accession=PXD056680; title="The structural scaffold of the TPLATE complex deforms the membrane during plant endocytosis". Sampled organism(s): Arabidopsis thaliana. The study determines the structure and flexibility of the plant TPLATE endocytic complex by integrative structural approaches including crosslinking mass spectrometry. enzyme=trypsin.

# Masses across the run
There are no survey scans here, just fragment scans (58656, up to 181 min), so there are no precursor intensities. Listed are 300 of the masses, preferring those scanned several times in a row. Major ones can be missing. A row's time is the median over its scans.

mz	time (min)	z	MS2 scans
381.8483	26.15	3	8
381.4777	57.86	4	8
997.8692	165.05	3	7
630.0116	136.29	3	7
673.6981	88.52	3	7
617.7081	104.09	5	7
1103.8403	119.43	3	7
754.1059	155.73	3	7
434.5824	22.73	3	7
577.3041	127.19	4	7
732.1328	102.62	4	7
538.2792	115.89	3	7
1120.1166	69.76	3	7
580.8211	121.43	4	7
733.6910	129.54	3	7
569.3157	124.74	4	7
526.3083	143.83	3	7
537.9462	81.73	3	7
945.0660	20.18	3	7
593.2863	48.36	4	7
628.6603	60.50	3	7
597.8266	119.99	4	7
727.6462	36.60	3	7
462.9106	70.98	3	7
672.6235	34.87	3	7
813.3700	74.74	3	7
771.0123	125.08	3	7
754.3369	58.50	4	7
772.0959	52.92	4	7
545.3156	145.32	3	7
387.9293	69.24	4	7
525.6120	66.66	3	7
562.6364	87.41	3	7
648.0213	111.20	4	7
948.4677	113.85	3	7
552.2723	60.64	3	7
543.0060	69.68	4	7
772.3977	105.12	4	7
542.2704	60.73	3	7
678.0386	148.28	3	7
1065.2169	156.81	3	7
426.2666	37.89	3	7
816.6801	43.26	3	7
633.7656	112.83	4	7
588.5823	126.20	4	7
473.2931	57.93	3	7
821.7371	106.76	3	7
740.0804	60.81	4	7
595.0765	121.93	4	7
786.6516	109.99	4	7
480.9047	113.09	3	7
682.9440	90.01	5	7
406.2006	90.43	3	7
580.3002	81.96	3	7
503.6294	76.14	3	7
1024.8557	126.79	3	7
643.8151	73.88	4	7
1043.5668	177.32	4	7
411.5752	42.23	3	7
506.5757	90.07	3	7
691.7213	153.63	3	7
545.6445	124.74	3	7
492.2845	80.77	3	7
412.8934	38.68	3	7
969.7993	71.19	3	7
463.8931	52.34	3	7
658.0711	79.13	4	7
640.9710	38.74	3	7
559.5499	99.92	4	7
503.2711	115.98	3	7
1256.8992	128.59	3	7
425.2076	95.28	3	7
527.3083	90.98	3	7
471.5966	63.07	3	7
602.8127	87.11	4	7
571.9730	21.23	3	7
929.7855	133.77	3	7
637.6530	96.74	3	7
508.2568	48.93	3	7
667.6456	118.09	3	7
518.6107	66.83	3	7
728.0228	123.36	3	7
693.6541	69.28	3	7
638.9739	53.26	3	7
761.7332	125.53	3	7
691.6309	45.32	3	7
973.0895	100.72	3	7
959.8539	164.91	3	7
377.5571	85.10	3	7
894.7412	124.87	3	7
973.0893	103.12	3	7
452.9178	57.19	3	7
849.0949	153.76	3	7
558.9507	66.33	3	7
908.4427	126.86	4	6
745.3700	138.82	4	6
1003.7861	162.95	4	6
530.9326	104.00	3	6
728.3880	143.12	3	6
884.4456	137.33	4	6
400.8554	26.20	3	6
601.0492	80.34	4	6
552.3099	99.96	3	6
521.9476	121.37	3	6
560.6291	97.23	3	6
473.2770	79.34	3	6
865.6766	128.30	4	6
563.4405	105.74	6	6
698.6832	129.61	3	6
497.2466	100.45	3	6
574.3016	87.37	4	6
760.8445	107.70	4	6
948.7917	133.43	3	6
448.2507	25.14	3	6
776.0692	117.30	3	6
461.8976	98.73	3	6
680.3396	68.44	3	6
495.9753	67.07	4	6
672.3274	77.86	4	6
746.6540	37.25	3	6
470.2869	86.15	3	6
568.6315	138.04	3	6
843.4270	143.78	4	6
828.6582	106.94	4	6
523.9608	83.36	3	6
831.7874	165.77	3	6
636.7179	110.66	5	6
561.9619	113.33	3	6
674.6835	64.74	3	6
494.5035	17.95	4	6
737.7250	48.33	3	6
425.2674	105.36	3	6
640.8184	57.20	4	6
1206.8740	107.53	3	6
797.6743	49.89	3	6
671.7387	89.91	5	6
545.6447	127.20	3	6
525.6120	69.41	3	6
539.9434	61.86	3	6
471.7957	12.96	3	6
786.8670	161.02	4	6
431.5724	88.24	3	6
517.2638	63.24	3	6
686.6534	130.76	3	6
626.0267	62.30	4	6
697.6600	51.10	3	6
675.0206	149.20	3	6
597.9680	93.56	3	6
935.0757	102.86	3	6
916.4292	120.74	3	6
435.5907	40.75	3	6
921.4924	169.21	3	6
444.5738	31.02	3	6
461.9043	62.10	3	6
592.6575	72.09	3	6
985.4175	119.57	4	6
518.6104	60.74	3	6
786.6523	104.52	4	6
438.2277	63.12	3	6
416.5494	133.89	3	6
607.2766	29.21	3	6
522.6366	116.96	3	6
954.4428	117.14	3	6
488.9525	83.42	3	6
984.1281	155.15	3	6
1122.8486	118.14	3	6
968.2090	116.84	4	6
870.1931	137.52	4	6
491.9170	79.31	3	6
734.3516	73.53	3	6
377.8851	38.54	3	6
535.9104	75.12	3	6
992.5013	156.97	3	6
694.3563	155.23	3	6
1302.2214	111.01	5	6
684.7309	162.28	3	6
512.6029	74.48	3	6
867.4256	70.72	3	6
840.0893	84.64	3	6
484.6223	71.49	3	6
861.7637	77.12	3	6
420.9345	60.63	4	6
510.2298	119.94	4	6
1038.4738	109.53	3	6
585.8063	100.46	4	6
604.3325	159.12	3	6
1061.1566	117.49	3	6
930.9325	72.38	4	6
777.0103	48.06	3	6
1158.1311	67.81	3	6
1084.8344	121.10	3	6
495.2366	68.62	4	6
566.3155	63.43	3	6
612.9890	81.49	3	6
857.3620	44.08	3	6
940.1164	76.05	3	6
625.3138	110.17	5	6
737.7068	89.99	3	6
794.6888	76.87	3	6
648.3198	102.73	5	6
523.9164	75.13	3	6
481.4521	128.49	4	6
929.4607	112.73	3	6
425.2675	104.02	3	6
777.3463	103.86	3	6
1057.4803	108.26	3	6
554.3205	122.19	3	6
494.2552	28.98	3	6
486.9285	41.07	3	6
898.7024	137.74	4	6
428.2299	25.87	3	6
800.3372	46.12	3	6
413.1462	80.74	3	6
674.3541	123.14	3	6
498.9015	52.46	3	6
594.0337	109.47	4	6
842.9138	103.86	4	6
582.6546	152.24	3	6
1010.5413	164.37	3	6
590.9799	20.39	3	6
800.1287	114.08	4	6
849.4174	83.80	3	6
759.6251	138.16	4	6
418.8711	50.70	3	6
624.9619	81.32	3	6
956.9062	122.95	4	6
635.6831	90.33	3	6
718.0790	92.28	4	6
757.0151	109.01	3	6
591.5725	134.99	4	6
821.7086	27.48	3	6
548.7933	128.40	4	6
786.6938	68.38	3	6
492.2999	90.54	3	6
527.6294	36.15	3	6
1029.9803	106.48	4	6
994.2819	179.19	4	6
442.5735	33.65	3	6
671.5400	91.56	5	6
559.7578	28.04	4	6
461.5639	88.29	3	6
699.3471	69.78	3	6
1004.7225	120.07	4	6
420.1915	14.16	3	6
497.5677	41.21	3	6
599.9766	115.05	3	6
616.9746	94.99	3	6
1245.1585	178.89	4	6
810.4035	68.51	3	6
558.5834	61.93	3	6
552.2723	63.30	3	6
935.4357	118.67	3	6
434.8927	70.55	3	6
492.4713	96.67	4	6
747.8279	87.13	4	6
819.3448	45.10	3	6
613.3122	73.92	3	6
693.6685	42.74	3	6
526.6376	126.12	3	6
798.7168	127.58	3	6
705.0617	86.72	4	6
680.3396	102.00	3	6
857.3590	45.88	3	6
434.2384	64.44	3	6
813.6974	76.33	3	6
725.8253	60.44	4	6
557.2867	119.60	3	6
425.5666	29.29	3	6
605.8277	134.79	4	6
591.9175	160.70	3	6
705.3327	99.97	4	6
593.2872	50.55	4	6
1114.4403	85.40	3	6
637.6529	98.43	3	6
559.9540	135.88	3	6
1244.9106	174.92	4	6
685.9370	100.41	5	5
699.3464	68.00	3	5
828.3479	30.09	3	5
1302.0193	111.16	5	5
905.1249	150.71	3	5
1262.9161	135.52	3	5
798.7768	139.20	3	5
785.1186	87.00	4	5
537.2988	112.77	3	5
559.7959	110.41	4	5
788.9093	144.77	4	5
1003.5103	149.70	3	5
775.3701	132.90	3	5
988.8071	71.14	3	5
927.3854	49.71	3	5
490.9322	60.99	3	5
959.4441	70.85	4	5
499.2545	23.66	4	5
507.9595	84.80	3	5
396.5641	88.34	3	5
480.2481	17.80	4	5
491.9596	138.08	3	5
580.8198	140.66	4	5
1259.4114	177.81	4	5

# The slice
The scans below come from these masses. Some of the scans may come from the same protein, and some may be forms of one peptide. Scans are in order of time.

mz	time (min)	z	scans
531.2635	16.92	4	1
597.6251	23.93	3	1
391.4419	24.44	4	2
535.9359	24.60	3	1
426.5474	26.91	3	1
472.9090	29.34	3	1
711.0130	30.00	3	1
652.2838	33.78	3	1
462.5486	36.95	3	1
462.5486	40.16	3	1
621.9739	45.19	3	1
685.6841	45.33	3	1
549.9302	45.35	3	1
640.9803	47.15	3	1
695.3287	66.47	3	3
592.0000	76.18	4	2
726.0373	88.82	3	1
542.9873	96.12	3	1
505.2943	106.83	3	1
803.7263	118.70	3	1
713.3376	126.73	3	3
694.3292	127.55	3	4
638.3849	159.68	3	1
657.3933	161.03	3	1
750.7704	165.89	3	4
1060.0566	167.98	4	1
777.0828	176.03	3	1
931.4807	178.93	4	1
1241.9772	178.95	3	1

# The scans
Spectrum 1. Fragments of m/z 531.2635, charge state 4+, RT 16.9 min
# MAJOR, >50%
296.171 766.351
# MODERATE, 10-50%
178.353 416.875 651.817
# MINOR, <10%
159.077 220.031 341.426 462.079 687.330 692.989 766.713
Fragment annotation: 766.351 [y13++], 296.171 [b5++]
Putative IDs:
- RVATYVVDWQENQNQGSK	60%
- other	40%
Protein: Glycosyltransferase family 92 protein At1g27200 (At1g27200, Q94K98), if the peptide is right

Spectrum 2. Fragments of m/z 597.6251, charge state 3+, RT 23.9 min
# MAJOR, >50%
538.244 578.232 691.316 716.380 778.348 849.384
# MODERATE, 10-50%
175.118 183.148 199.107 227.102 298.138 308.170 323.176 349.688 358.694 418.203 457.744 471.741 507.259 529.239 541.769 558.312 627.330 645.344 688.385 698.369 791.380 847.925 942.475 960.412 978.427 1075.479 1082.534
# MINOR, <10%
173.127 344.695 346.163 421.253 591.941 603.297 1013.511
Fragment annotation: 175.118 [y1+ +R], 418.203 [y3+ +QD], 578.232 [y4+ +C(cam)], 691.316 [y5+ +L], 346.163 [y5++], 778.348 [y6+ +S], 849.384 [y7+ +A], 978.427 [y8+ +E], 1075.479 [y9+ +P], 538.244 [y9++], 308.170 [b3+ +LGH], 421.253 [b4+ +I], 558.312 [b5+ +H], 645.344 [b6+ +S], 323.176 [b6++], 716.380 [b7+ +A], 358.694 [b7++], 942.475 [b9+ +PE], 471.741 [b9++], 1013.511 [b10+ +A], 507.259 [b10++], 960.412 [y8-H2O+], 529.239 [y9-H2O++], 627.330 [b6-H2O+], 698.369 [b7-H2O+], 349.688 [b7-H2O++], 1082.534 [b11-H2O+], 541.769 [b11-H2O++], 688.385 [a7+], 591.941 [parent-NH3+++], 199.107 [PE-CO internal], 227.102 [PE internal], 298.138 [APE internal]
Putative IDs:
- LGHIHSAPEASLC(cam)QDR	99%
Protein: Protein kinase domain-containing protein (At1g16270, A0A5S9UQU0)

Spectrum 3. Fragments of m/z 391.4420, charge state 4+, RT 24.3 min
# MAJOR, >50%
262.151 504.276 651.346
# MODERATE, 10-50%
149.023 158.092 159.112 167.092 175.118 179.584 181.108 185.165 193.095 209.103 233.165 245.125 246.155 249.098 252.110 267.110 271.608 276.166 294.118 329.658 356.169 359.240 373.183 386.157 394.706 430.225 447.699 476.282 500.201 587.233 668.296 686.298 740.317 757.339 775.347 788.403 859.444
Fragment annotation: 175.118 [y1+ +R], 262.151 [y2+ +S], 504.276 [y4+ +LE], 651.346 [y5+ +F], 788.403 [y6+ +H], 394.706 [y6++], 859.444 [y7+ +A], 430.225 [y7++], 267.110 [b2+ +EH], 775.347 [b7+], 158.092 [y1-NH3+], 245.125 [y2-NH3+], 373.183 [y3-H2O+], 249.098 [b2-H2O+], 386.157 [b3-H2O+], 500.201 [b4-H2O+], 587.233 [b5-H2O+], 294.118 [b5-H2O++], 686.298 [b6-H2O+], 757.339 [b7-H2O+], 447.699 [b8-H2O++], 181.108 [AH-CO internal], 209.103 [AH internal], 252.110 [HN internal], 356.169 [AHF internal]
Putative IDs:
- EHHNSVAHFLESR	99%
Protein: Coatomer subunit beta'-1 (At1g79990, Q9CAA0)

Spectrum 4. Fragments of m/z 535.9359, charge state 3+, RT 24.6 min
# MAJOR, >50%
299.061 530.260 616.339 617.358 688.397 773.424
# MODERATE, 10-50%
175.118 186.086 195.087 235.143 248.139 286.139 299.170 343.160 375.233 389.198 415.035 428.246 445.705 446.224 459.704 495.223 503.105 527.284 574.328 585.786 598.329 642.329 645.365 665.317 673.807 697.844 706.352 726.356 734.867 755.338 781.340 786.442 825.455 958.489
Fragment annotation: 175.118 [y1+ +R], 375.233 [y3+ +SI], 617.358 [y5+ +LE], 688.397 [y6+ +A], 825.455 [y7+ +H], 585.786 [y10++ +AC(cam)N], 642.329 [y11++ +L], 706.352 [y12++ +Q], 734.867 [y13++ +G], 195.087 [b2+ +HG], 781.340 [b7+], 459.704 [b8++ +H], 495.223 [b9++ +A], 697.844 [y12-NH3++], 726.356 [y13-NH3++], 530.260 [parent-NH3+++], 186.086 [GQ internal], 299.170 [GQL internal]
Putative IDs:
- HGQLAC(cam)NHALESIR	99%
Protein: T23E23.9 (Q9LRA1)

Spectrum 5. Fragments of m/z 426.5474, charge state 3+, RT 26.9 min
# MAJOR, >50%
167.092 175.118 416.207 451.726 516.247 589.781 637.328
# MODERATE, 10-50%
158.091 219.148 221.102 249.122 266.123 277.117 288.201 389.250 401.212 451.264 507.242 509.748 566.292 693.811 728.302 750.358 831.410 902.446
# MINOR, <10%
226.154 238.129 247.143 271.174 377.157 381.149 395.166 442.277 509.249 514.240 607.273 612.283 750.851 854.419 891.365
Fragment annotation: 175.118 [y1+ +R], 288.201 [y2+ +I], 451.264 [y3+ +Y], 566.292 [y4+ +D], 637.328 [y5+ +A], 831.410 [y6+ +H(cam)], 416.207 [y6++], 902.446 [y7+ +A], 451.726 [y7++], 516.247 [y8++ +E], 589.781 [y9++ +F], 247.143 [b2+ +VF], 158.091 [y1-NH3+], 271.174 [y2-NH3+], 507.242 [y8-H2O++], 219.148 [a2+], 238.129 [AH(cam)-CO internal], 249.122 [FE-CO internal], 266.123 [AH(cam) internal], 277.117 [FE internal], 377.157 [EAH(cam)-H2O internal], 381.149 [H(cam)AD internal], 395.166 [EAH(cam) internal]
Putative IDs:
- VFEAH(cam)ADYIR	90%
Protein: Coatomer subunit beta'-1 (At1g79990, Q9CAA0)

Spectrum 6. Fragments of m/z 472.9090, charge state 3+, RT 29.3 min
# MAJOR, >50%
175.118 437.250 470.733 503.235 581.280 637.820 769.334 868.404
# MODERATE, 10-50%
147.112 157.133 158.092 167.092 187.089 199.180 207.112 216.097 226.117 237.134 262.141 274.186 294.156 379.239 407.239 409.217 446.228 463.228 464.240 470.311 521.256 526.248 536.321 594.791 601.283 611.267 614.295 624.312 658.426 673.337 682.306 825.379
Fragment annotation: 147.112 [y1+ +K], 262.141 [y2+ +D], 611.267 [y5+ +YGE], 682.306 [y6+ +A], 769.334 [y7+ +S], 868.404 [y8+ +V], 503.235 [y9++ +H], 581.280 [y11++ +GV], 637.820 [y12++ +L], 673.337 [y13++ +A], 187.089 [y3-H2O++], 216.097 [y4-NH3++], 237.134 [VH internal], 294.156 [GVH internal], 407.239 [LGVH internal]
Putative IDs:
- AALGVHVSAYGEDK	99%
Protein: Asparagine synthetase [glutamine-hydrolyzing] 3 (ASN3, Q9LFU1)

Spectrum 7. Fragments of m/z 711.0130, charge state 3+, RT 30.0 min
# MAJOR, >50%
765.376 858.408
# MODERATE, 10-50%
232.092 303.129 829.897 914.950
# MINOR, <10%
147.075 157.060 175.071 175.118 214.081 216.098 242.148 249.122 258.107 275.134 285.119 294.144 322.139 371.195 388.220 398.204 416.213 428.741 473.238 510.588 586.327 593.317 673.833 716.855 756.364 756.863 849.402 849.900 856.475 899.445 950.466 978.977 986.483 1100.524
Fragment annotation: 175.118 [y1+ +R], 586.327 [y5+], 856.475 [y7+ +NR], 428.741 [y7++], 593.317 [y10++ +SIE], 716.855 [y12++ +SC(cam)], 765.376 [y13++ +P], 829.897 [y14++ +E], 858.408 [y15++ +G], 914.950 [y16++ +I], 950.466 [y17++ +A], 175.071 [b2+ +SS], 232.092 [b3+ +G], 303.129 [b4+ +A], 416.213 [b5+ +I], 473.238 [b6+ +G], 756.364 [y13-H2O++], 756.863 [y13-NH3++], 849.402 [y15-H2O++], 849.900 [y15-NH3++], 157.060 [b2-H2O+], 214.081 [b3-H2O+], 285.119 [b4-H2O+], 398.204 [b5-H2O+], 147.075 [a2+], 275.134 [a4+], 388.220 [a5+], 216.098 [SGA internal], 242.148 [GAI internal]
Putative IDs:
- SSGAIGEPSC(cam)SIENRPINSR	99%
Protein: GYF domain-containing protein (C24_LOCUS2709, A0A5S9W2N9)

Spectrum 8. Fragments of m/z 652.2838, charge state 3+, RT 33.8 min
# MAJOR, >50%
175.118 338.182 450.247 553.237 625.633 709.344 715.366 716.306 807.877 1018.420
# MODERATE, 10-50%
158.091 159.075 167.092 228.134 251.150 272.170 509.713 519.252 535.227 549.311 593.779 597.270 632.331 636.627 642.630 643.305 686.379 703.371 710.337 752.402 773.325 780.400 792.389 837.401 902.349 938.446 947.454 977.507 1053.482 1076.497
Fragment annotation: 175.118 [y1+ +R], 450.247 [y4+ +GFA], 549.311 [y5+ +V], 709.344 [y6+ +C(cam)], 837.401 [y7+ +Q], 938.446 [y8+ +T], 1053.482 [y9+ +D], 553.237 [b5+], 716.306 [b6+ +Y], 773.325 [b7+ +G], 902.349 [b8+ +E], 158.091 [y1-NH3+], 535.227 [b5-H2O+], 167.092 [a1+]
Putative IDs:
- H(cam)GDSVYGEDTQC(cam)VGFAR	45%
- (cam)-HGDSVYGEDTQC(cam)VGFAR	20%
- HGD(cam)SVYGEDTQC(cam)VGFAR	5%
- other	30%
Protein: Probable diphthine methyl ester synthase (At4g31790, O81769), if the peptide is right

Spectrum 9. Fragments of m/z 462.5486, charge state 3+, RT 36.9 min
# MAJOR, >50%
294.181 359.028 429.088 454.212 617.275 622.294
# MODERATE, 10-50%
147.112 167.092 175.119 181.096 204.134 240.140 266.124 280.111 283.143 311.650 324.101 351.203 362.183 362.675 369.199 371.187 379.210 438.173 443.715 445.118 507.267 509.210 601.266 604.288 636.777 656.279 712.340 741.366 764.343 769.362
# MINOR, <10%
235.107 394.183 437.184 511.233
Fragment annotation: 147.112 [y1+ +K], 294.181 [y2+ +F], 454.212 [y3+ +C(cam)], 617.275 [y4+ +Y], 764.343 [y5+ +F], 636.777 [y10++], 379.210 [b3+ +LAH(cam)], 507.267 [b5+ +GA], 622.294 [b6+ +D], 311.650 [b6++], 769.362 [b7+ +F], 437.184 [y3-NH3+], 604.288 [b6-H2O+], 741.366 [a7+], 266.124 [AH(cam) internal], 324.101 [YC(cam) internal], 394.183 [AH(cam)GA internal], 438.173 [H(cam)GAD internal]
Putative IDs:
- LAH(cam)GADFYC(cam)FK	70%
- other	30%
Protein: Eukaryotic translation initiation factor 4E-1 (EIF4E1, O23252), if the peptide is right

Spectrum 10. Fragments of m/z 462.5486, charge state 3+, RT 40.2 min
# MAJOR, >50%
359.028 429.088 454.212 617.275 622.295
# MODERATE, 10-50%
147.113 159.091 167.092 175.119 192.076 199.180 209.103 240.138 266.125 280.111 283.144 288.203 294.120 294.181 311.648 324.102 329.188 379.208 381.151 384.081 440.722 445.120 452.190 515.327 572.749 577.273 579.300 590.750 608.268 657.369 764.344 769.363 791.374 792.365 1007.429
Fragment annotation: 147.113 [y1+ +K], 294.181 [y2+ +F], 454.212 [y3+ +C(cam)], 617.275 [y4+ +Y], 764.344 [y5+ +F], 1007.429 [y8+ +GAD], 572.749 [y9++ +H], 608.268 [y10++ +A], 379.208 [b3+ +(cam)-LAH], 622.295 [b6+ +GAD], 311.648 [b6++], 769.363 [b7+ +F], 266.125 [AHG internal], 381.151 [HGAD internal]
Putative IDs:
- (cam)-LAHGADFYC(cam)FK	85%
- other	15%
Protein: Eukaryotic translation initiation factor 4E-1 (EIF4E1, O23252)

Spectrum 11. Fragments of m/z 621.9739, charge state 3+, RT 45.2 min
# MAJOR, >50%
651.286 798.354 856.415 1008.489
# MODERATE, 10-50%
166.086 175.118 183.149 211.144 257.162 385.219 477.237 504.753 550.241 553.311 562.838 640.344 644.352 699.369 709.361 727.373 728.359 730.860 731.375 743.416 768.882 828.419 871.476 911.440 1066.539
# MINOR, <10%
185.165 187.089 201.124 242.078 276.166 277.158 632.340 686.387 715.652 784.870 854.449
Fragment annotation: 175.118 [y1+ +R], 276.166 [y2+ +T], 550.241 [y4+ +NC(cam)], 651.286 [y5+ +T], 798.354 [y6+ +F], 911.440 [y7+ +L], 1008.489 [y8+ +P], 504.753 [y8++], 385.219 [b3+ +RLD], 553.311 [b5+ +PA], 277.158 [b5++], 640.344 [b6+ +S], 727.373 [b7+ +S], 856.415 [b8+ +E], 477.237 [b9++ +P], 709.361 [b7-H2O+], 828.419 [a8+], 183.149 [PL-CO internal], 211.144 [PL internal]
Putative IDs:
- RLDPASSEPLFTNC(cam)TR	99%
Protein: Carbon catabolite repressor protein 4 homolog 1 (CCR4-1, Q8W0Z9)

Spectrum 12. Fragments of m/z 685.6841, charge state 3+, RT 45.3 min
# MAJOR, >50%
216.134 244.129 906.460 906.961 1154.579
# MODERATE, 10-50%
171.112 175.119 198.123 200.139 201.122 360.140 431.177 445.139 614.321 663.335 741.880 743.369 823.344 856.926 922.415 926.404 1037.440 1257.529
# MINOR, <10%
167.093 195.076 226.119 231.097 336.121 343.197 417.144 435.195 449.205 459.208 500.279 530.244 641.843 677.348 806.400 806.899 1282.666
Fragment annotation: 175.119 [y1+ +R], 500.279 [y4+ +PID], 614.321 [y5+ +N], 743.369 [y6+ +E], 1154.579 [y10+], 1282.666 [y11+ +K], 641.843 [y11++], 677.348 [y12++ +A], 741.880 [y13++ +E], 806.400 [y14++ +E], 856.926 [y15++ +T], 906.460 [y16++ +V], 244.129 [b2+ +(cam)-SV], 343.197 [b3+ +V], 226.119 [b2-H2O+], 216.134 [a2+], 200.139 [AK internal], 201.122 [VT internal], 231.097 [TE internal], 360.140 [TEE internal], 431.177 [TEEA internal], 459.208 [VTEE internal], 806.899 [y14++ M+1], 906.961 [y16++ M+1]
Putative IDs:
- (cam)-SVVTEEAKPNSIENPIDR	65%
- other	35%
Protein: Eukaryotic translation initiation factor 4E-1 (EIF4E1, O23252), if the peptide is right

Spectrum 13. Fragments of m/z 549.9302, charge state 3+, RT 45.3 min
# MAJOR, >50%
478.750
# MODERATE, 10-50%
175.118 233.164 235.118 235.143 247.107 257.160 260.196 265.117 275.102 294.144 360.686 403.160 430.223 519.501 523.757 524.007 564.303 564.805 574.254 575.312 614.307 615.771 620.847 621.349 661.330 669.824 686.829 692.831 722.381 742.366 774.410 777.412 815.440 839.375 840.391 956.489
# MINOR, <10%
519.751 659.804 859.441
Fragment annotation: 175.118 [y1+ +R], 575.312 [y5+], 722.381 [y6+ +F], 859.441 [y7+ +H], 430.223 [y7++], 956.489 [y8+ +P], 478.750 [y8++], 614.307 [y11++ +GVD], 669.824 [y12-NH3++], 275.102 [b2-H2O+], 403.160 [b3-H2O+], 265.117 [a2+]
Putative IDs:
- EYQGVDPHFDTIAR	90%
Protein: AUGMIN subunit 4 (AUG4, Q8GYM3)

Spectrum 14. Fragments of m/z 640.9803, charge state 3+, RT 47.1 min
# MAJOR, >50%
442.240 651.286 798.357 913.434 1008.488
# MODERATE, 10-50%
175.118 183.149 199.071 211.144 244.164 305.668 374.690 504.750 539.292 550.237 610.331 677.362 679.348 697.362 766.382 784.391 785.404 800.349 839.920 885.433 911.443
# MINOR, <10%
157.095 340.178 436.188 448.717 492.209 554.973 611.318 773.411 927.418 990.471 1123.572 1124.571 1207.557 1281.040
Against scan 11, the neutral mass is about 57.02 Da heavier. The peaks in common include that scan's y1+, y4+, y5+, y6+, y7+, y8+ and y8++. Moved by the same mass, divided by the ion's charge: scan 11's b3+ to 442.240, b5+ to 610.331, b5++ to 305.668, b6+ to 697.362, b7+ to 784.391.
Fragment annotation: 175.118 [y1+ +R], 550.237 [y4+ +NC(cam)T], 651.286 [y5+ +T], 798.357 [y6+ +F], 911.443 [y7+ +L], 1008.488 [y8+ +P], 504.750 [y8++], 442.240 [b3+ +(cam)-RLD], 539.292 [b4+ +P], 610.331 [b5+ +A], 305.668 [b5++], 697.362 [b6+ +S], 784.391 [b7+ +S], 913.434 [b8+ +E], 1123.572 [b10+ +PL], 990.471 [y8-H2O+], 679.348 [b6-H2O+], 340.178 [b6-H2O++], 766.382 [b7-H2O+], 183.149 [PL-CO internal], 211.144 [PL internal], 1124.571 [b10+ M+1]
Putative IDs:
- (cam)-RLDPASSEPLFTNC(cam)TR	70%
- other	30%
Protein: Carbon catabolite repressor protein 4 homolog 1 (CCR4-1, Q8W0Z9), if the peptide is right

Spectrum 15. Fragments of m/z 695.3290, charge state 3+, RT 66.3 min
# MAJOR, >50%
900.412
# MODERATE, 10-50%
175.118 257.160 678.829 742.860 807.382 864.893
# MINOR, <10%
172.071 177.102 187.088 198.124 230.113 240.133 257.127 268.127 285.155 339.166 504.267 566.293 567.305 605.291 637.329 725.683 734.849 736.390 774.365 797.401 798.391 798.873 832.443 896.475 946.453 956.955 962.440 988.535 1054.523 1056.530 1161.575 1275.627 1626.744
Fragment annotation: 175.118 [y1+ +R], 566.293 [y4+ +YID], 637.329 [y5+ +A], 736.390 [y6+ +V], 504.267 [y8++ +RD], 605.291 [y10++ +SD], 678.829 [y11++ +F], 742.860 [y12++ +Q], 807.382 [y13++ +E], 864.893 [y14++ +D], 900.412 [y15++ +A], 956.955 [y16++ +L], 172.071 [b1+ +(cam)-N], 285.155 [b2+ +L], 798.873 [y13-NH3++], 268.127 [b2-NH3+], 339.166 [b3-NH3+], 257.160 [a2+]
Putative IDs:
- (cam)-NLADEQFSDRDVAYIDR	80%
- other	20%
Protein: Protein kinase domain-containing protein (At1g16270, A0A5S9UQU0), if the peptide is right

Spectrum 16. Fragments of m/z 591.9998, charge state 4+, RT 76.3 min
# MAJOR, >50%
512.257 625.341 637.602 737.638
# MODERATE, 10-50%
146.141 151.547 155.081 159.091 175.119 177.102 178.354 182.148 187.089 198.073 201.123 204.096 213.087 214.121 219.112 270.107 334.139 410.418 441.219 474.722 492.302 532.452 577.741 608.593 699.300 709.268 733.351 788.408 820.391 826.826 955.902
Fragment annotation: 175.119 [y1+ +R], 441.219 [y3+ +HE], 512.257 [y4+ +A], 625.341 [y5+ +L], 788.408 [y6+ +Y], 474.722 [y7++ +C(cam)], 826.826 [y12++], 699.300 [y16+++], 737.638 [y17+++ +D], 577.741 [y18++++ +P], 155.081 [b2+ +GP], 270.107 [b3+ +D], 709.268 [b12++], 213.087 [PD internal], 159.091 [imm W]
Putative IDs:
- GPDWSGLHC(cam)YEDC(cam)YLAHER	99%
Protein: Asparagine synthetase [glutamine-hydrolyzing] 3 (ASN3, Q9LFU1) (or a close relative)

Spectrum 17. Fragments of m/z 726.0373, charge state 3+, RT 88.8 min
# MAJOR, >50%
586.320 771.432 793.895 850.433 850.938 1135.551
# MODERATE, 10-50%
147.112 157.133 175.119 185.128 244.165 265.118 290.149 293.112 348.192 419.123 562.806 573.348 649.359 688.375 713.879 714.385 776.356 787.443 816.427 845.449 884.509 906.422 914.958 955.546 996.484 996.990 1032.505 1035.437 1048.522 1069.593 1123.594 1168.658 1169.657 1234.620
Fragment annotation: 147.112 [y1+ +K], 586.320 [y6+], 771.432 [y8+ +GK], 884.509 [y9+ +L], 955.546 [y10+ +A], 1069.593 [y11+ +N], 1168.658 [y12+ +V], 649.359 [y13++ +E], 713.879 [y14++ +E], 793.895 [y15++ +C(cam)], 850.433 [y16++ +L], 914.958 [y17++ +E], 996.484 [y18++ +Y], 185.128 [b2+ +LA], 348.192 [b3+ +Y], 157.133 [a2+], 265.118 [YE-CO internal], 293.112 [YE internal], 419.123 [C(cam)EE internal], 714.385 [y14++ M+1], 850.938 [y16++ M+1], 996.990 [y18++ M+1], 1169.657 [y12+ M+1]
Putative IDs:
- LAYELC(cam)EEVNALGKPAEAAK	99%
Protein: Elongator complex protein 1 (ELP1, Q9FNA4)

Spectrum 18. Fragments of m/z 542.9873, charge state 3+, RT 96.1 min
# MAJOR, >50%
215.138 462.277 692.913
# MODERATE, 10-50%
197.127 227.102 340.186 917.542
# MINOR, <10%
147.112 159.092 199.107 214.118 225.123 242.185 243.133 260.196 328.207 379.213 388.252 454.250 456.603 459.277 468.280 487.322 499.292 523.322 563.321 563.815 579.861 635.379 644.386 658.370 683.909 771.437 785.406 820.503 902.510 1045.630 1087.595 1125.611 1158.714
Fragment annotation: 147.112 [y1+ +K], 260.196 [y2+ +L], 388.252 [y3+ +Q], 487.322 [y4+ +V], 820.503 [y7+ +GYI], 917.542 [y8+ +P], 459.277 [y8++], 1045.630 [y9+ +K], 523.322 [y9++], 1158.714 [y10+ +I], 579.861 [y10++], 644.386 [y11++ +E], 692.913 [y12++ +P], 462.277 [y12+++], 243.133 [b2+ +EI], 340.186 [b3+ +P], 242.185 [y2-H2O+], 635.379 [y11-H2O++], 683.909 [y12-H2O++], 225.123 [b2-H2O+], 215.138 [a2+], 199.107 [PE-CO internal], 227.102 [PE internal], 468.280 [PEIK internal]
Putative IDs:
- EIPEIKPGYIVQLK	99%
Protein: Serine racemase (AT9943_LOCUS15307, A0A7G2EXA8)

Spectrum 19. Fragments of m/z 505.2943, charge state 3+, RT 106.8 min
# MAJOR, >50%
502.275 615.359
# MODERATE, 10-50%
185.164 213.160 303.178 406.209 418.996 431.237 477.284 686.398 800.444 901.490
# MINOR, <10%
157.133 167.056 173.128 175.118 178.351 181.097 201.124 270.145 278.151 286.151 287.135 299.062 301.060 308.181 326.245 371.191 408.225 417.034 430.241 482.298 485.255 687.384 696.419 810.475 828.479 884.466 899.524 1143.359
Fragment annotation: 175.118 [y1+ +R], 303.178 [y2+ +Q], 431.237 [y3+ +Q], 502.275 [y4+ +A], 615.359 [y5+ +L], 308.181 [y5++], 686.398 [y6+ +A], 800.444 [y7+ +N], 901.490 [y8+ +T], 213.160 [b2+ +LV], 326.245 [b3+ +L], 828.479 [b8+], 899.524 [b9+ +A], 286.151 [y2-NH3+], 485.255 [y4-NH3+], 884.466 [y8-NH3+], 482.298 [b5-H2O+], 810.475 [b8-H2O+], 185.164 [a2+], 173.128 [LS-CO internal], 201.124 [LS internal], 287.135 [TNA internal]
Putative IDs:
- LVLSSITNALAQQR	99%
Protein: Elongator complex protein 1 (ELP1, Q9FNA4)

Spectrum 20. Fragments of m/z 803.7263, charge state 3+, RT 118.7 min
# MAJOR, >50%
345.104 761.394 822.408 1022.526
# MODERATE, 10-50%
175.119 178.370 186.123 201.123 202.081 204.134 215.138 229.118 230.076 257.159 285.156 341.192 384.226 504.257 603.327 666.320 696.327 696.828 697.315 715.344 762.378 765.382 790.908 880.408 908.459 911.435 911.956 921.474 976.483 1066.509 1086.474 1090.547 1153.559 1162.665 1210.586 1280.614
Fragment annotation: 204.134 [y2+ +GK], 341.192 [y3+ +H], 504.257 [y4+ +Y], 603.327 [y5+ +V], 761.394 [y7+ +GT], 908.459 [y8+ +F], 1153.559 [y11+ +SGT], 1210.586 [y12+ +G], 790.908 [y15++ +KEL], 911.956 [y17++ +EL], 976.483 [y18++ +E], 1090.547 [y20++ +DL], 230.076 [b2+ +ND], 345.104 [b3+ +D], 186.123 [y2-H2O+], 202.081 [a2+], 201.123 [TV internal], 229.118 [DL internal]
Putative IDs:
- NDDLEELKELGSGTFGTVYHGK	99%
Protein: Protein kinase domain-containing protein (At1g16270, A0A5S9UQU0)

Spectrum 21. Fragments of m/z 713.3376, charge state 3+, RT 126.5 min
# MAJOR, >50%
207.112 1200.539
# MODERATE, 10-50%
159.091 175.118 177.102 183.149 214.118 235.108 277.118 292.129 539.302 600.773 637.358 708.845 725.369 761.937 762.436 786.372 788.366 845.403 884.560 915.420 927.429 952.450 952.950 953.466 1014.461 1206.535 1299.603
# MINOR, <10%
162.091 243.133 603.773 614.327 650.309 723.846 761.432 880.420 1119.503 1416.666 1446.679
Fragment annotation: 175.118 [y1+ +R], 539.302 [y4+ +H(cam)AV], 725.369 [y6+ +GE], 927.429 [y8+ +SD], 1014.461 [y9+ +S], 1200.539 [y10+ +W], 600.773 [y10++], 1299.603 [y11+ +V], 650.309 [y11++], 1446.679 [y12+ +F], 723.846 [y12++], 788.366 [y13++ +E], 880.420 [y15++ +AL], 952.450 [y17++ +GS], 235.108 [b2+ +SF], 292.129 [b3+ +G], 915.420 [y16-NH3++], 207.112 [a2+], 243.133 [LE internal], 277.118 [EF internal], 159.091 [imm W], 952.950 [y17++ M+1]
Putative IDs:
- SFGSALEFVWSSDGEH(cam)AVR	70%
- other	30%
Protein: Coatomer subunit beta'-1 (At1g79990, Q9CAA0), if the peptide is right

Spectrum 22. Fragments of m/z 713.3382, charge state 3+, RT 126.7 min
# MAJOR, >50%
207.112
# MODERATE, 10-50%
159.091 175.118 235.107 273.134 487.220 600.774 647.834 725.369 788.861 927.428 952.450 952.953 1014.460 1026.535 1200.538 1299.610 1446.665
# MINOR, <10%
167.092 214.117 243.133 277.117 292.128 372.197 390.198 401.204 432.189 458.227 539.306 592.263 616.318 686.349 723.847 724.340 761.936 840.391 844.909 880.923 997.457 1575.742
Fragment annotation: 175.118 [y1+ +R], 539.306 [y4+ +H(cam)AV], 725.369 [y6+ +GE], 840.391 [y7+ +D], 927.428 [y8+ +S], 1014.460 [y9+ +S], 1200.538 [y10+ +W], 600.774 [y10++], 1299.610 [y11+ +V], 1446.665 [y12+ +F], 723.847 [y12++], 1575.742 [y13+ +E], 844.909 [y14++ +L], 952.450 [y17++ +GSA], 235.107 [b2+ +SF], 292.128 [b3+ +G], 592.263 [y10-NH3++], 432.189 [b5-H2O+], 207.112 [a2+], 243.133 [LE internal], 277.117 [EF internal], 401.204 [SALE internal], 159.091 [imm W], 952.953 [y17++ M+1]
Putative IDs:
- SFGSALEFVWSSDGEH(cam)AVR	70%
- other	30%
Protein: Coatomer subunit beta'-1 (At1g79990, Q9CAA0), if the peptide is right

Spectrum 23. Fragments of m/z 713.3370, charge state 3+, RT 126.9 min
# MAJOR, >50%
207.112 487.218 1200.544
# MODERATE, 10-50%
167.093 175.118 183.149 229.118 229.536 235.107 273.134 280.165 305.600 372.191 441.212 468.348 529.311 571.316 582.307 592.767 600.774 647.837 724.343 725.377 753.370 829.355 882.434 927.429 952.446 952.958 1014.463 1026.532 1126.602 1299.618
Fragment annotation: 175.118 [y1+ +R], 725.377 [y6+], 927.429 [y8+ +SD], 1014.463 [y9+ +S], 1200.544 [y10+ +W], 600.774 [y10++], 1299.618 [y11+ +V], 952.446 [y17++], 235.107 [b2+ +SF], 207.112 [a2+]
Putative IDs:
- SFGSALEFVWSSDGEH(cam)AVR	30%
- SFGSALEFVWSSDGE(cam)HAVR	5%
- other	65%
Protein: Coatomer subunit beta'-1 (At1g79990, Q9CAA0), if the peptide is right

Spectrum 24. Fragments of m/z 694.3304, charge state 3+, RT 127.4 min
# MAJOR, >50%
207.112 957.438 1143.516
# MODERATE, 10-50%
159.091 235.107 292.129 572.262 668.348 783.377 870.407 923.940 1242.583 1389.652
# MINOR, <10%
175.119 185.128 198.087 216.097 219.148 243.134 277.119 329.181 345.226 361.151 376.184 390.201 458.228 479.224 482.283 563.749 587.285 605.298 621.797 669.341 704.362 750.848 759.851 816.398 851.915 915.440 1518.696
Fragment annotation: 175.119 [y1+ +R], 345.226 [y3+ +AV], 482.283 [y4+ +H], 668.348 [y6+ +GE], 783.377 [y7+ +D], 870.407 [y8+ +S], 957.438 [y9+ +S], 479.224 [y9++], 1143.516 [y10+ +W], 572.262 [y10++], 1242.583 [y11+ +V], 621.797 [y11++], 1389.652 [y12+ +F], 1518.696 [y13+ +E], 759.851 [y13++], 816.398 [y14++ +L], 851.915 [y15++ +A], 923.940 [y17++ +GS], 235.107 [b2+ +SF], 292.129 [b3+ +G], 563.749 [y10-NH3++], 750.848 [y13-H2O++], 361.151 [b4-H2O+], 207.112 [a2+], 185.128 [AL internal], 198.087 [GSA-H2O internal], 216.097 [GSA internal], 243.134 [LE internal], 277.119 [EF internal], 329.181 [GSAL internal], 376.184 [EFV internal], 390.201 [LEF internal], 159.091 [imm W]
Putative IDs:
- SFGSALEFVWSSDGEHAVR	99%
Protein: Coatomer subunit beta'-1 (At1g79990, Q9CAA0)

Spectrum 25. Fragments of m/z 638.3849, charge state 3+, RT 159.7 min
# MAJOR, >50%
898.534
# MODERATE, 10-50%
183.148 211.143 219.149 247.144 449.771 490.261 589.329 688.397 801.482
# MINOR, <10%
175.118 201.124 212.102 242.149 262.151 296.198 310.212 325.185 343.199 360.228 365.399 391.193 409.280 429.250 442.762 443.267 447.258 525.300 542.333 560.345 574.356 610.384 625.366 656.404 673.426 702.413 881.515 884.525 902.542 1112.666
Fragment annotation: 175.118 [y1+ +R], 262.151 [y2+ +S], 391.193 [y3+ +E], 490.261 [y4+ +V], 589.329 [y5+ +V], 688.397 [y6+ +V], 898.534 [y8+ +PL], 449.771 [y8++], 247.144 [b2+ +VF], 360.228 [b3+ +L], 447.258 [b4+ +S], 560.345 [b5+ +I], 673.426 [b6+ +L], 801.482 [b7+ +Q], 902.542 [b8+ +T], 1112.666 [b10+ +IP], 881.515 [y8-NH3+], 429.250 [b4-H2O+], 542.333 [b5-H2O+], 884.525 [b8-H2O+], 219.149 [a2+], 183.148 [IP-CO internal], 201.124 [LS internal], 211.143 [IP internal], 242.149 [LQ internal], 310.212 [PLV internal], 325.185 [LQT-H2O internal], 343.199 [LQT internal], 409.280 [PLVV internal]
Putative IDs:
- VFLSILQTIPLVVVESR	99%
Protein: Coatomer subunit alpha-2 (At2g21390, Q9SJT9)

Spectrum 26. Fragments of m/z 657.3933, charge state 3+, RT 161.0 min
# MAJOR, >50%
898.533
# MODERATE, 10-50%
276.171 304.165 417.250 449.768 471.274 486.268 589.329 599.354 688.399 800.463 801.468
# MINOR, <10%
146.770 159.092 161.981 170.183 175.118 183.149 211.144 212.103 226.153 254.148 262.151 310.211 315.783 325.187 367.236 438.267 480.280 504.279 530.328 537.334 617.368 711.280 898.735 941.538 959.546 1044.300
Compared with scan 25, this peptide measures about 57.03 Da heavier. The peaks in common include scan 25's y1+, y2+, y5+, y6+, y8+ and y8++. Moved by the same mass: scan 25's b2+ to 304.165, b3+ to 417.250, b4+ to 504.279, b5+ to 617.368, b8+ to 959.546.
Fragment annotation: 175.118 [y1+ +R], 262.151 [y2+ +S], 589.329 [y5+ +VVE], 688.399 [y6+ +V], 801.468 [y7+ +L], 898.533 [y8+ +P], 449.768 [y8++], 304.165 [b2+ +(cam)-VF], 417.250 [b3+ +L], 504.279 [b4+ +S], 617.368 [b5+ +I], 959.546 [b8+ +LQT], 486.268 [b4-H2O+], 599.354 [b5-H2O+], 941.538 [b8-H2O+], 276.171 [a2+], 183.149 [IP-CO internal], 211.144 [IP internal], 310.211 [PLV internal]
Putative IDs:
- (cam)-VFLSILQTIPLVVVESR	70%
- other	30%
Protein: Coatomer subunit alpha-2 (At2g21390, Q9SJT9), if the peptide is right

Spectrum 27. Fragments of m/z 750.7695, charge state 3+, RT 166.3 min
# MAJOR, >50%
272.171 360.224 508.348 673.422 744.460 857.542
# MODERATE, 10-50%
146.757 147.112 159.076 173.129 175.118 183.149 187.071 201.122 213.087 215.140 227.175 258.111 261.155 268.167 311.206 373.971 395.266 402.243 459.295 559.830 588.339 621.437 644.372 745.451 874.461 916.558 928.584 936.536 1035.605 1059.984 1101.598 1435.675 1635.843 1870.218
Fragment annotation: 147.112 [y1+ +K], 261.155 [y2+ +N], 360.224 [y3+ +V], 459.295 [y4+ +V], 673.422 [y6+ +TL], 744.460 [y7+ +A], 857.542 [y8+ +L], 928.584 [y9+ +A], 395.266 [b4+], 508.348 [b5+ +I], 621.437 [b6+ +I], 936.536 [b9+ +AED], 1035.605 [b10+ +V], 159.076 [TG internal], 173.129 [VT-CO internal], 187.071 [GE internal], 201.122 [VT internal], 215.140 [TL internal], 227.175 [LL internal]
Putative IDs:
- APLLIIAEDVTGEALATLVVNK	99%
Protein: Chaperonin 60 subunit alpha 1, chloroplastic (CPN60A1, P21238)

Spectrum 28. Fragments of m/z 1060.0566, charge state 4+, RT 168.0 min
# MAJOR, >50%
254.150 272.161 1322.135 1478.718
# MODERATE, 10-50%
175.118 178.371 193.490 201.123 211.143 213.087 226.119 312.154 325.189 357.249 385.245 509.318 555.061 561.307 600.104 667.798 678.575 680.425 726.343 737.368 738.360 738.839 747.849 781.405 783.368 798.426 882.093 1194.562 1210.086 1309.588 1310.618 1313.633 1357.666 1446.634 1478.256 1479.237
Fragment annotation: 175.118 [y1+ +R], 561.307 [y4+ +WVT], 1194.562 [y10+], 1309.588 [y11+ +D], 1446.634 [y12+ +H], 1322.135 [y23++], 1357.666 [y24++ +A], 1478.256 [y27++ +GAI], 272.161 [b3+ +ASL], 385.245 [b4+ +L], 680.425 [b7+ +PVV], 1313.633 [y23-NH3++], 254.150 [b3-H2O+], 357.249 [a4+], 201.123 [SL internal], 211.143 [LP internal], 226.119 [PQ internal]
Putative IDs:
- ASLLPVVSSLSQVGAIAPQSLESLLESIHDC(cam)LGSTDWVTR selected as M+1	90%
Protein: Microtubule-associated protein TORTIFOLIA1 (TOR1, Q9T041)

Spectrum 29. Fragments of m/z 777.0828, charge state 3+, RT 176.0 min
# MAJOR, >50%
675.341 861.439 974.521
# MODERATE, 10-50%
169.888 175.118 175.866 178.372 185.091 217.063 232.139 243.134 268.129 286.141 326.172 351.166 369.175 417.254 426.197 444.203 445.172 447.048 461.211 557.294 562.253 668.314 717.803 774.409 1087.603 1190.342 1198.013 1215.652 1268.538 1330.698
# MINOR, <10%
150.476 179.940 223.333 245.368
Fragment annotation: 175.118 [y1+ +R], 232.139 [y2+ +G], 461.211 [y4+ +ND], 562.253 [y5+ +T], 675.341 [y6+ +I], 774.409 [y7+ +V], 861.439 [y8+ +S], 974.521 [y9+ +I], 1087.603 [y10+ +I], 1215.652 [y11+ +Q], 1330.698 [y12+ +D], 185.091 [b2+ +(ac)-AA], 286.141 [b3+ +T], 444.203 [b5+ +TG], 557.294 [b6+ +L], 268.129 [b3-H2O+], 369.175 [b4-H2O+], 426.197 [b5-H2O+], 668.314 [b7-H2O+], 243.134 [LE internal]
Putative IDs:
- (ac)-AATTGLETLVDQIISVITNDGR	99%
Protein: Sm-like protein LSM8 (LSM8, Q8VYI0)

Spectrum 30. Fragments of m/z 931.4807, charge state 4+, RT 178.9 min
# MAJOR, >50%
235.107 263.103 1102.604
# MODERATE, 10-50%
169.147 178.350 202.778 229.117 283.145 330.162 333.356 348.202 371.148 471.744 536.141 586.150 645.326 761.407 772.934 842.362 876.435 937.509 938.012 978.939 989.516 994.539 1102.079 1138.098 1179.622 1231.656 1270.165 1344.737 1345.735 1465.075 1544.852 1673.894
Fragment annotation: 761.407 [y6+], 876.435 [y7+ +D], 989.516 [y8+ +L], 1102.604 [y9+ +L], 1231.656 [y10+ +E], 1344.737 [y11+ +L], 1544.852 [y13+ +SL], 772.934 [y13++], 1673.894 [y14+ +E], 937.509 [y16++ +TV], 1102.079 [y19++ +DTL], 263.103 [b2+ +DF], 1179.622 [y21-NH3++], 235.107 [a2+], 229.117 [LD internal], 938.012 [y16++ M+1], 1345.735 [y11+ M+1]
Putative IDs:
- DFIGTLDYIFYTADTLTVESLLELLDEESLRK	90%
Protein: Carbon catabolite repressor protein 4 homolog 1 (CCR4-1, Q8W0Z9)

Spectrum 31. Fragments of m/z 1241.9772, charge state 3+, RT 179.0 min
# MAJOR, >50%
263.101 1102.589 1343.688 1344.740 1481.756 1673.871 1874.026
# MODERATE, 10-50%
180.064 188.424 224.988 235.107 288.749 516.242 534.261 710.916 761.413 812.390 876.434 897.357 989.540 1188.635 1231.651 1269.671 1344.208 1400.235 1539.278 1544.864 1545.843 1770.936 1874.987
Fragment annotation: 761.413 [y6+], 876.434 [y7+ +D], 989.540 [y8+ +L], 1102.589 [y9+ +L], 1231.651 [y10+ +E], 1344.740 [y11+ +L], 1544.864 [y13+ +SL], 1673.871 [y14+ +E], 1874.026 [y16+ +TV], 1269.671 [y22++], 263.101 [b2+ +DF], 534.261 [b5+ +IGT], 516.242 [b5-H2O+], 235.107 [a2+]
Putative IDs:
- DFIGTLDYIFYTADTLTVESLLELLDEESLRK selected as M+1	90%
Protein: Carbon catabolite repressor protein 4 homolog 1 (CCR4-1, Q8W0Z9)

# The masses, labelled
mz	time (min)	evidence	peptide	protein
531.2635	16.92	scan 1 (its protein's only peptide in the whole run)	RVATYVVDWQENQNQGSK (uncertain)	At1g27200, if the peptide is right (rests on one peptide)
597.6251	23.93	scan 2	LGHIHSAPEASLC(cam)QDR	Protein kinase domain-containing protein (A0A5S9UQU0)
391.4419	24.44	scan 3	EHHNSVAHFLESR	At1g79990
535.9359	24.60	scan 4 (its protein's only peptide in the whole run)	HGQLAC(cam)NHALESIR	T23E23.9 (Q9LRA1) (rests on one peptide)
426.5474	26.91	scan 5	VFEAH(cam)ADYIR	At1g79990
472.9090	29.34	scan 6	AALGVHVSAYGEDK	ASN3
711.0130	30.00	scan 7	SSGAIGEPSC(cam)SIENRPINSR	GYF domain-containing protein (A0A5S9W2N9)
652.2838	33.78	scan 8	H(cam)GDSVYGEDTQC(cam)VGFAR (only a guess)	At4g31790, if the peptide is right
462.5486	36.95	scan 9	LAH(cam)GADFYC(cam)FK (uncertain)	EIF4E1, if the peptide is right
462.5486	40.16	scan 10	(cam)-LAHGADFYC(cam)FK	EIF4E1
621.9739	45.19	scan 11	RLDPASSEPLFTNC(cam)TR	CCR4-1
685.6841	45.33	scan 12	(cam)-SVVTEEAKPNSIENPIDR (uncertain)	EIF4E1, if the peptide is right
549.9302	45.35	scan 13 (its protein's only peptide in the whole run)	EYQGVDPHFDTIAR	AUG4 (rests on one peptide)
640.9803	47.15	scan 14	(cam)-RLDPASSEPLFTNC(cam)TR (uncertain)	CCR4-1, if the peptide is right
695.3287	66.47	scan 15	(cam)-NLADEQFSDRDVAYIDR (uncertain)	Protein kinase domain-containing protein (A0A5S9UQU0), if the peptide is right
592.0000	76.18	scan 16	GPDWSGLHC(cam)YEDC(cam)YLAHER	ASN3 (or a close relative)
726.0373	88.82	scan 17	LAYELC(cam)EEVNALGKPAEAAK	ELP1
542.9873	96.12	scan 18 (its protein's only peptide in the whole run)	EIPEIKPGYIVQLK	Serine racemase (A0A7G2EXA8) (rests on one peptide)
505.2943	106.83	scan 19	LVLSSITNALAQQR	ELP1
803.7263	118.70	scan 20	NDDLEELKELGSGTFGTVYHGK	Protein kinase domain-containing protein (A0A5S9UQU0)
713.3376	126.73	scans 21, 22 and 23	SFGSALEFVWSSDGEH(cam)AVR (uncertain)	At1g79990, if the peptide is right
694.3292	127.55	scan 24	SFGSALEFVWSSDGEHAVR	At1g79990
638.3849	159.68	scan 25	VFLSILQTIPLVVVESR	At2g21390
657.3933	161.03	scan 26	(cam)-VFLSILQTIPLVVVESR (uncertain)	At2g21390, if the peptide is right
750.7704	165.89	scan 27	APLLIIAEDVTGEALATLVVNK	CPN60A1
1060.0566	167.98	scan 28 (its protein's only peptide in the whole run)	ASLLPVVSSLSQVGAIAPQSLESLLESIHDC(cam)LGSTDWVTR selected as M+1	TOR1 (rests on one peptide)
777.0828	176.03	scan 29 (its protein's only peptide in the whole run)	(ac)-AATTGLETLVDQIISVITNDGR	LSM8 (rests on one peptide)
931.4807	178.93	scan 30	DFIGTLDYIFYTADTLTVESLLELLDEESLRK	CCR4-1
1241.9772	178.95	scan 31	DFIGTLDYIFYTADTLTVESLLELLDEESLRK selected as M+1	CCR4-1

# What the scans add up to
- Scans 2 and 20: 2 peptides of Protein kinase domain-containing protein (At1g16270, A0A5S9UQU0). These scans cover residues 129-144 and 860-881 of its 1147 residues. Scan 15 may belong here too.
- Scans 3, 5 and 24: 3 peptides of Coatomer subunit beta'-1 (At1g79990, Q9CAA0). These scans cover residues 94-103, 387-405 and 616-628 of its 920 residues. Scans 21, 22 and 23 may belong here too.
- Scans 6 and 16: 2 peptides of Asparagine synthetase [glutamine-hydrolyzing] 3 (ASN3, Q9LFU1). These scans cover residues 32-50 and 545-558 of its 578 residues. 1 of the peptides could also come from a close relative.
- Scans 11, 30 and 31: 2 peptides of Carbon catabolite repressor protein 4 homolog 1 (CCR4-1, Q8W0Z9). These scans cover residues 523-570 of its 602 residues. Scan 14 may belong here too.
- Scans 17 and 19: 2 peptides of Elongator complex protein 1 (ELP1, Q9FNA4). These scans cover residues 709-722 and 1047-1066 of its 1319 residues.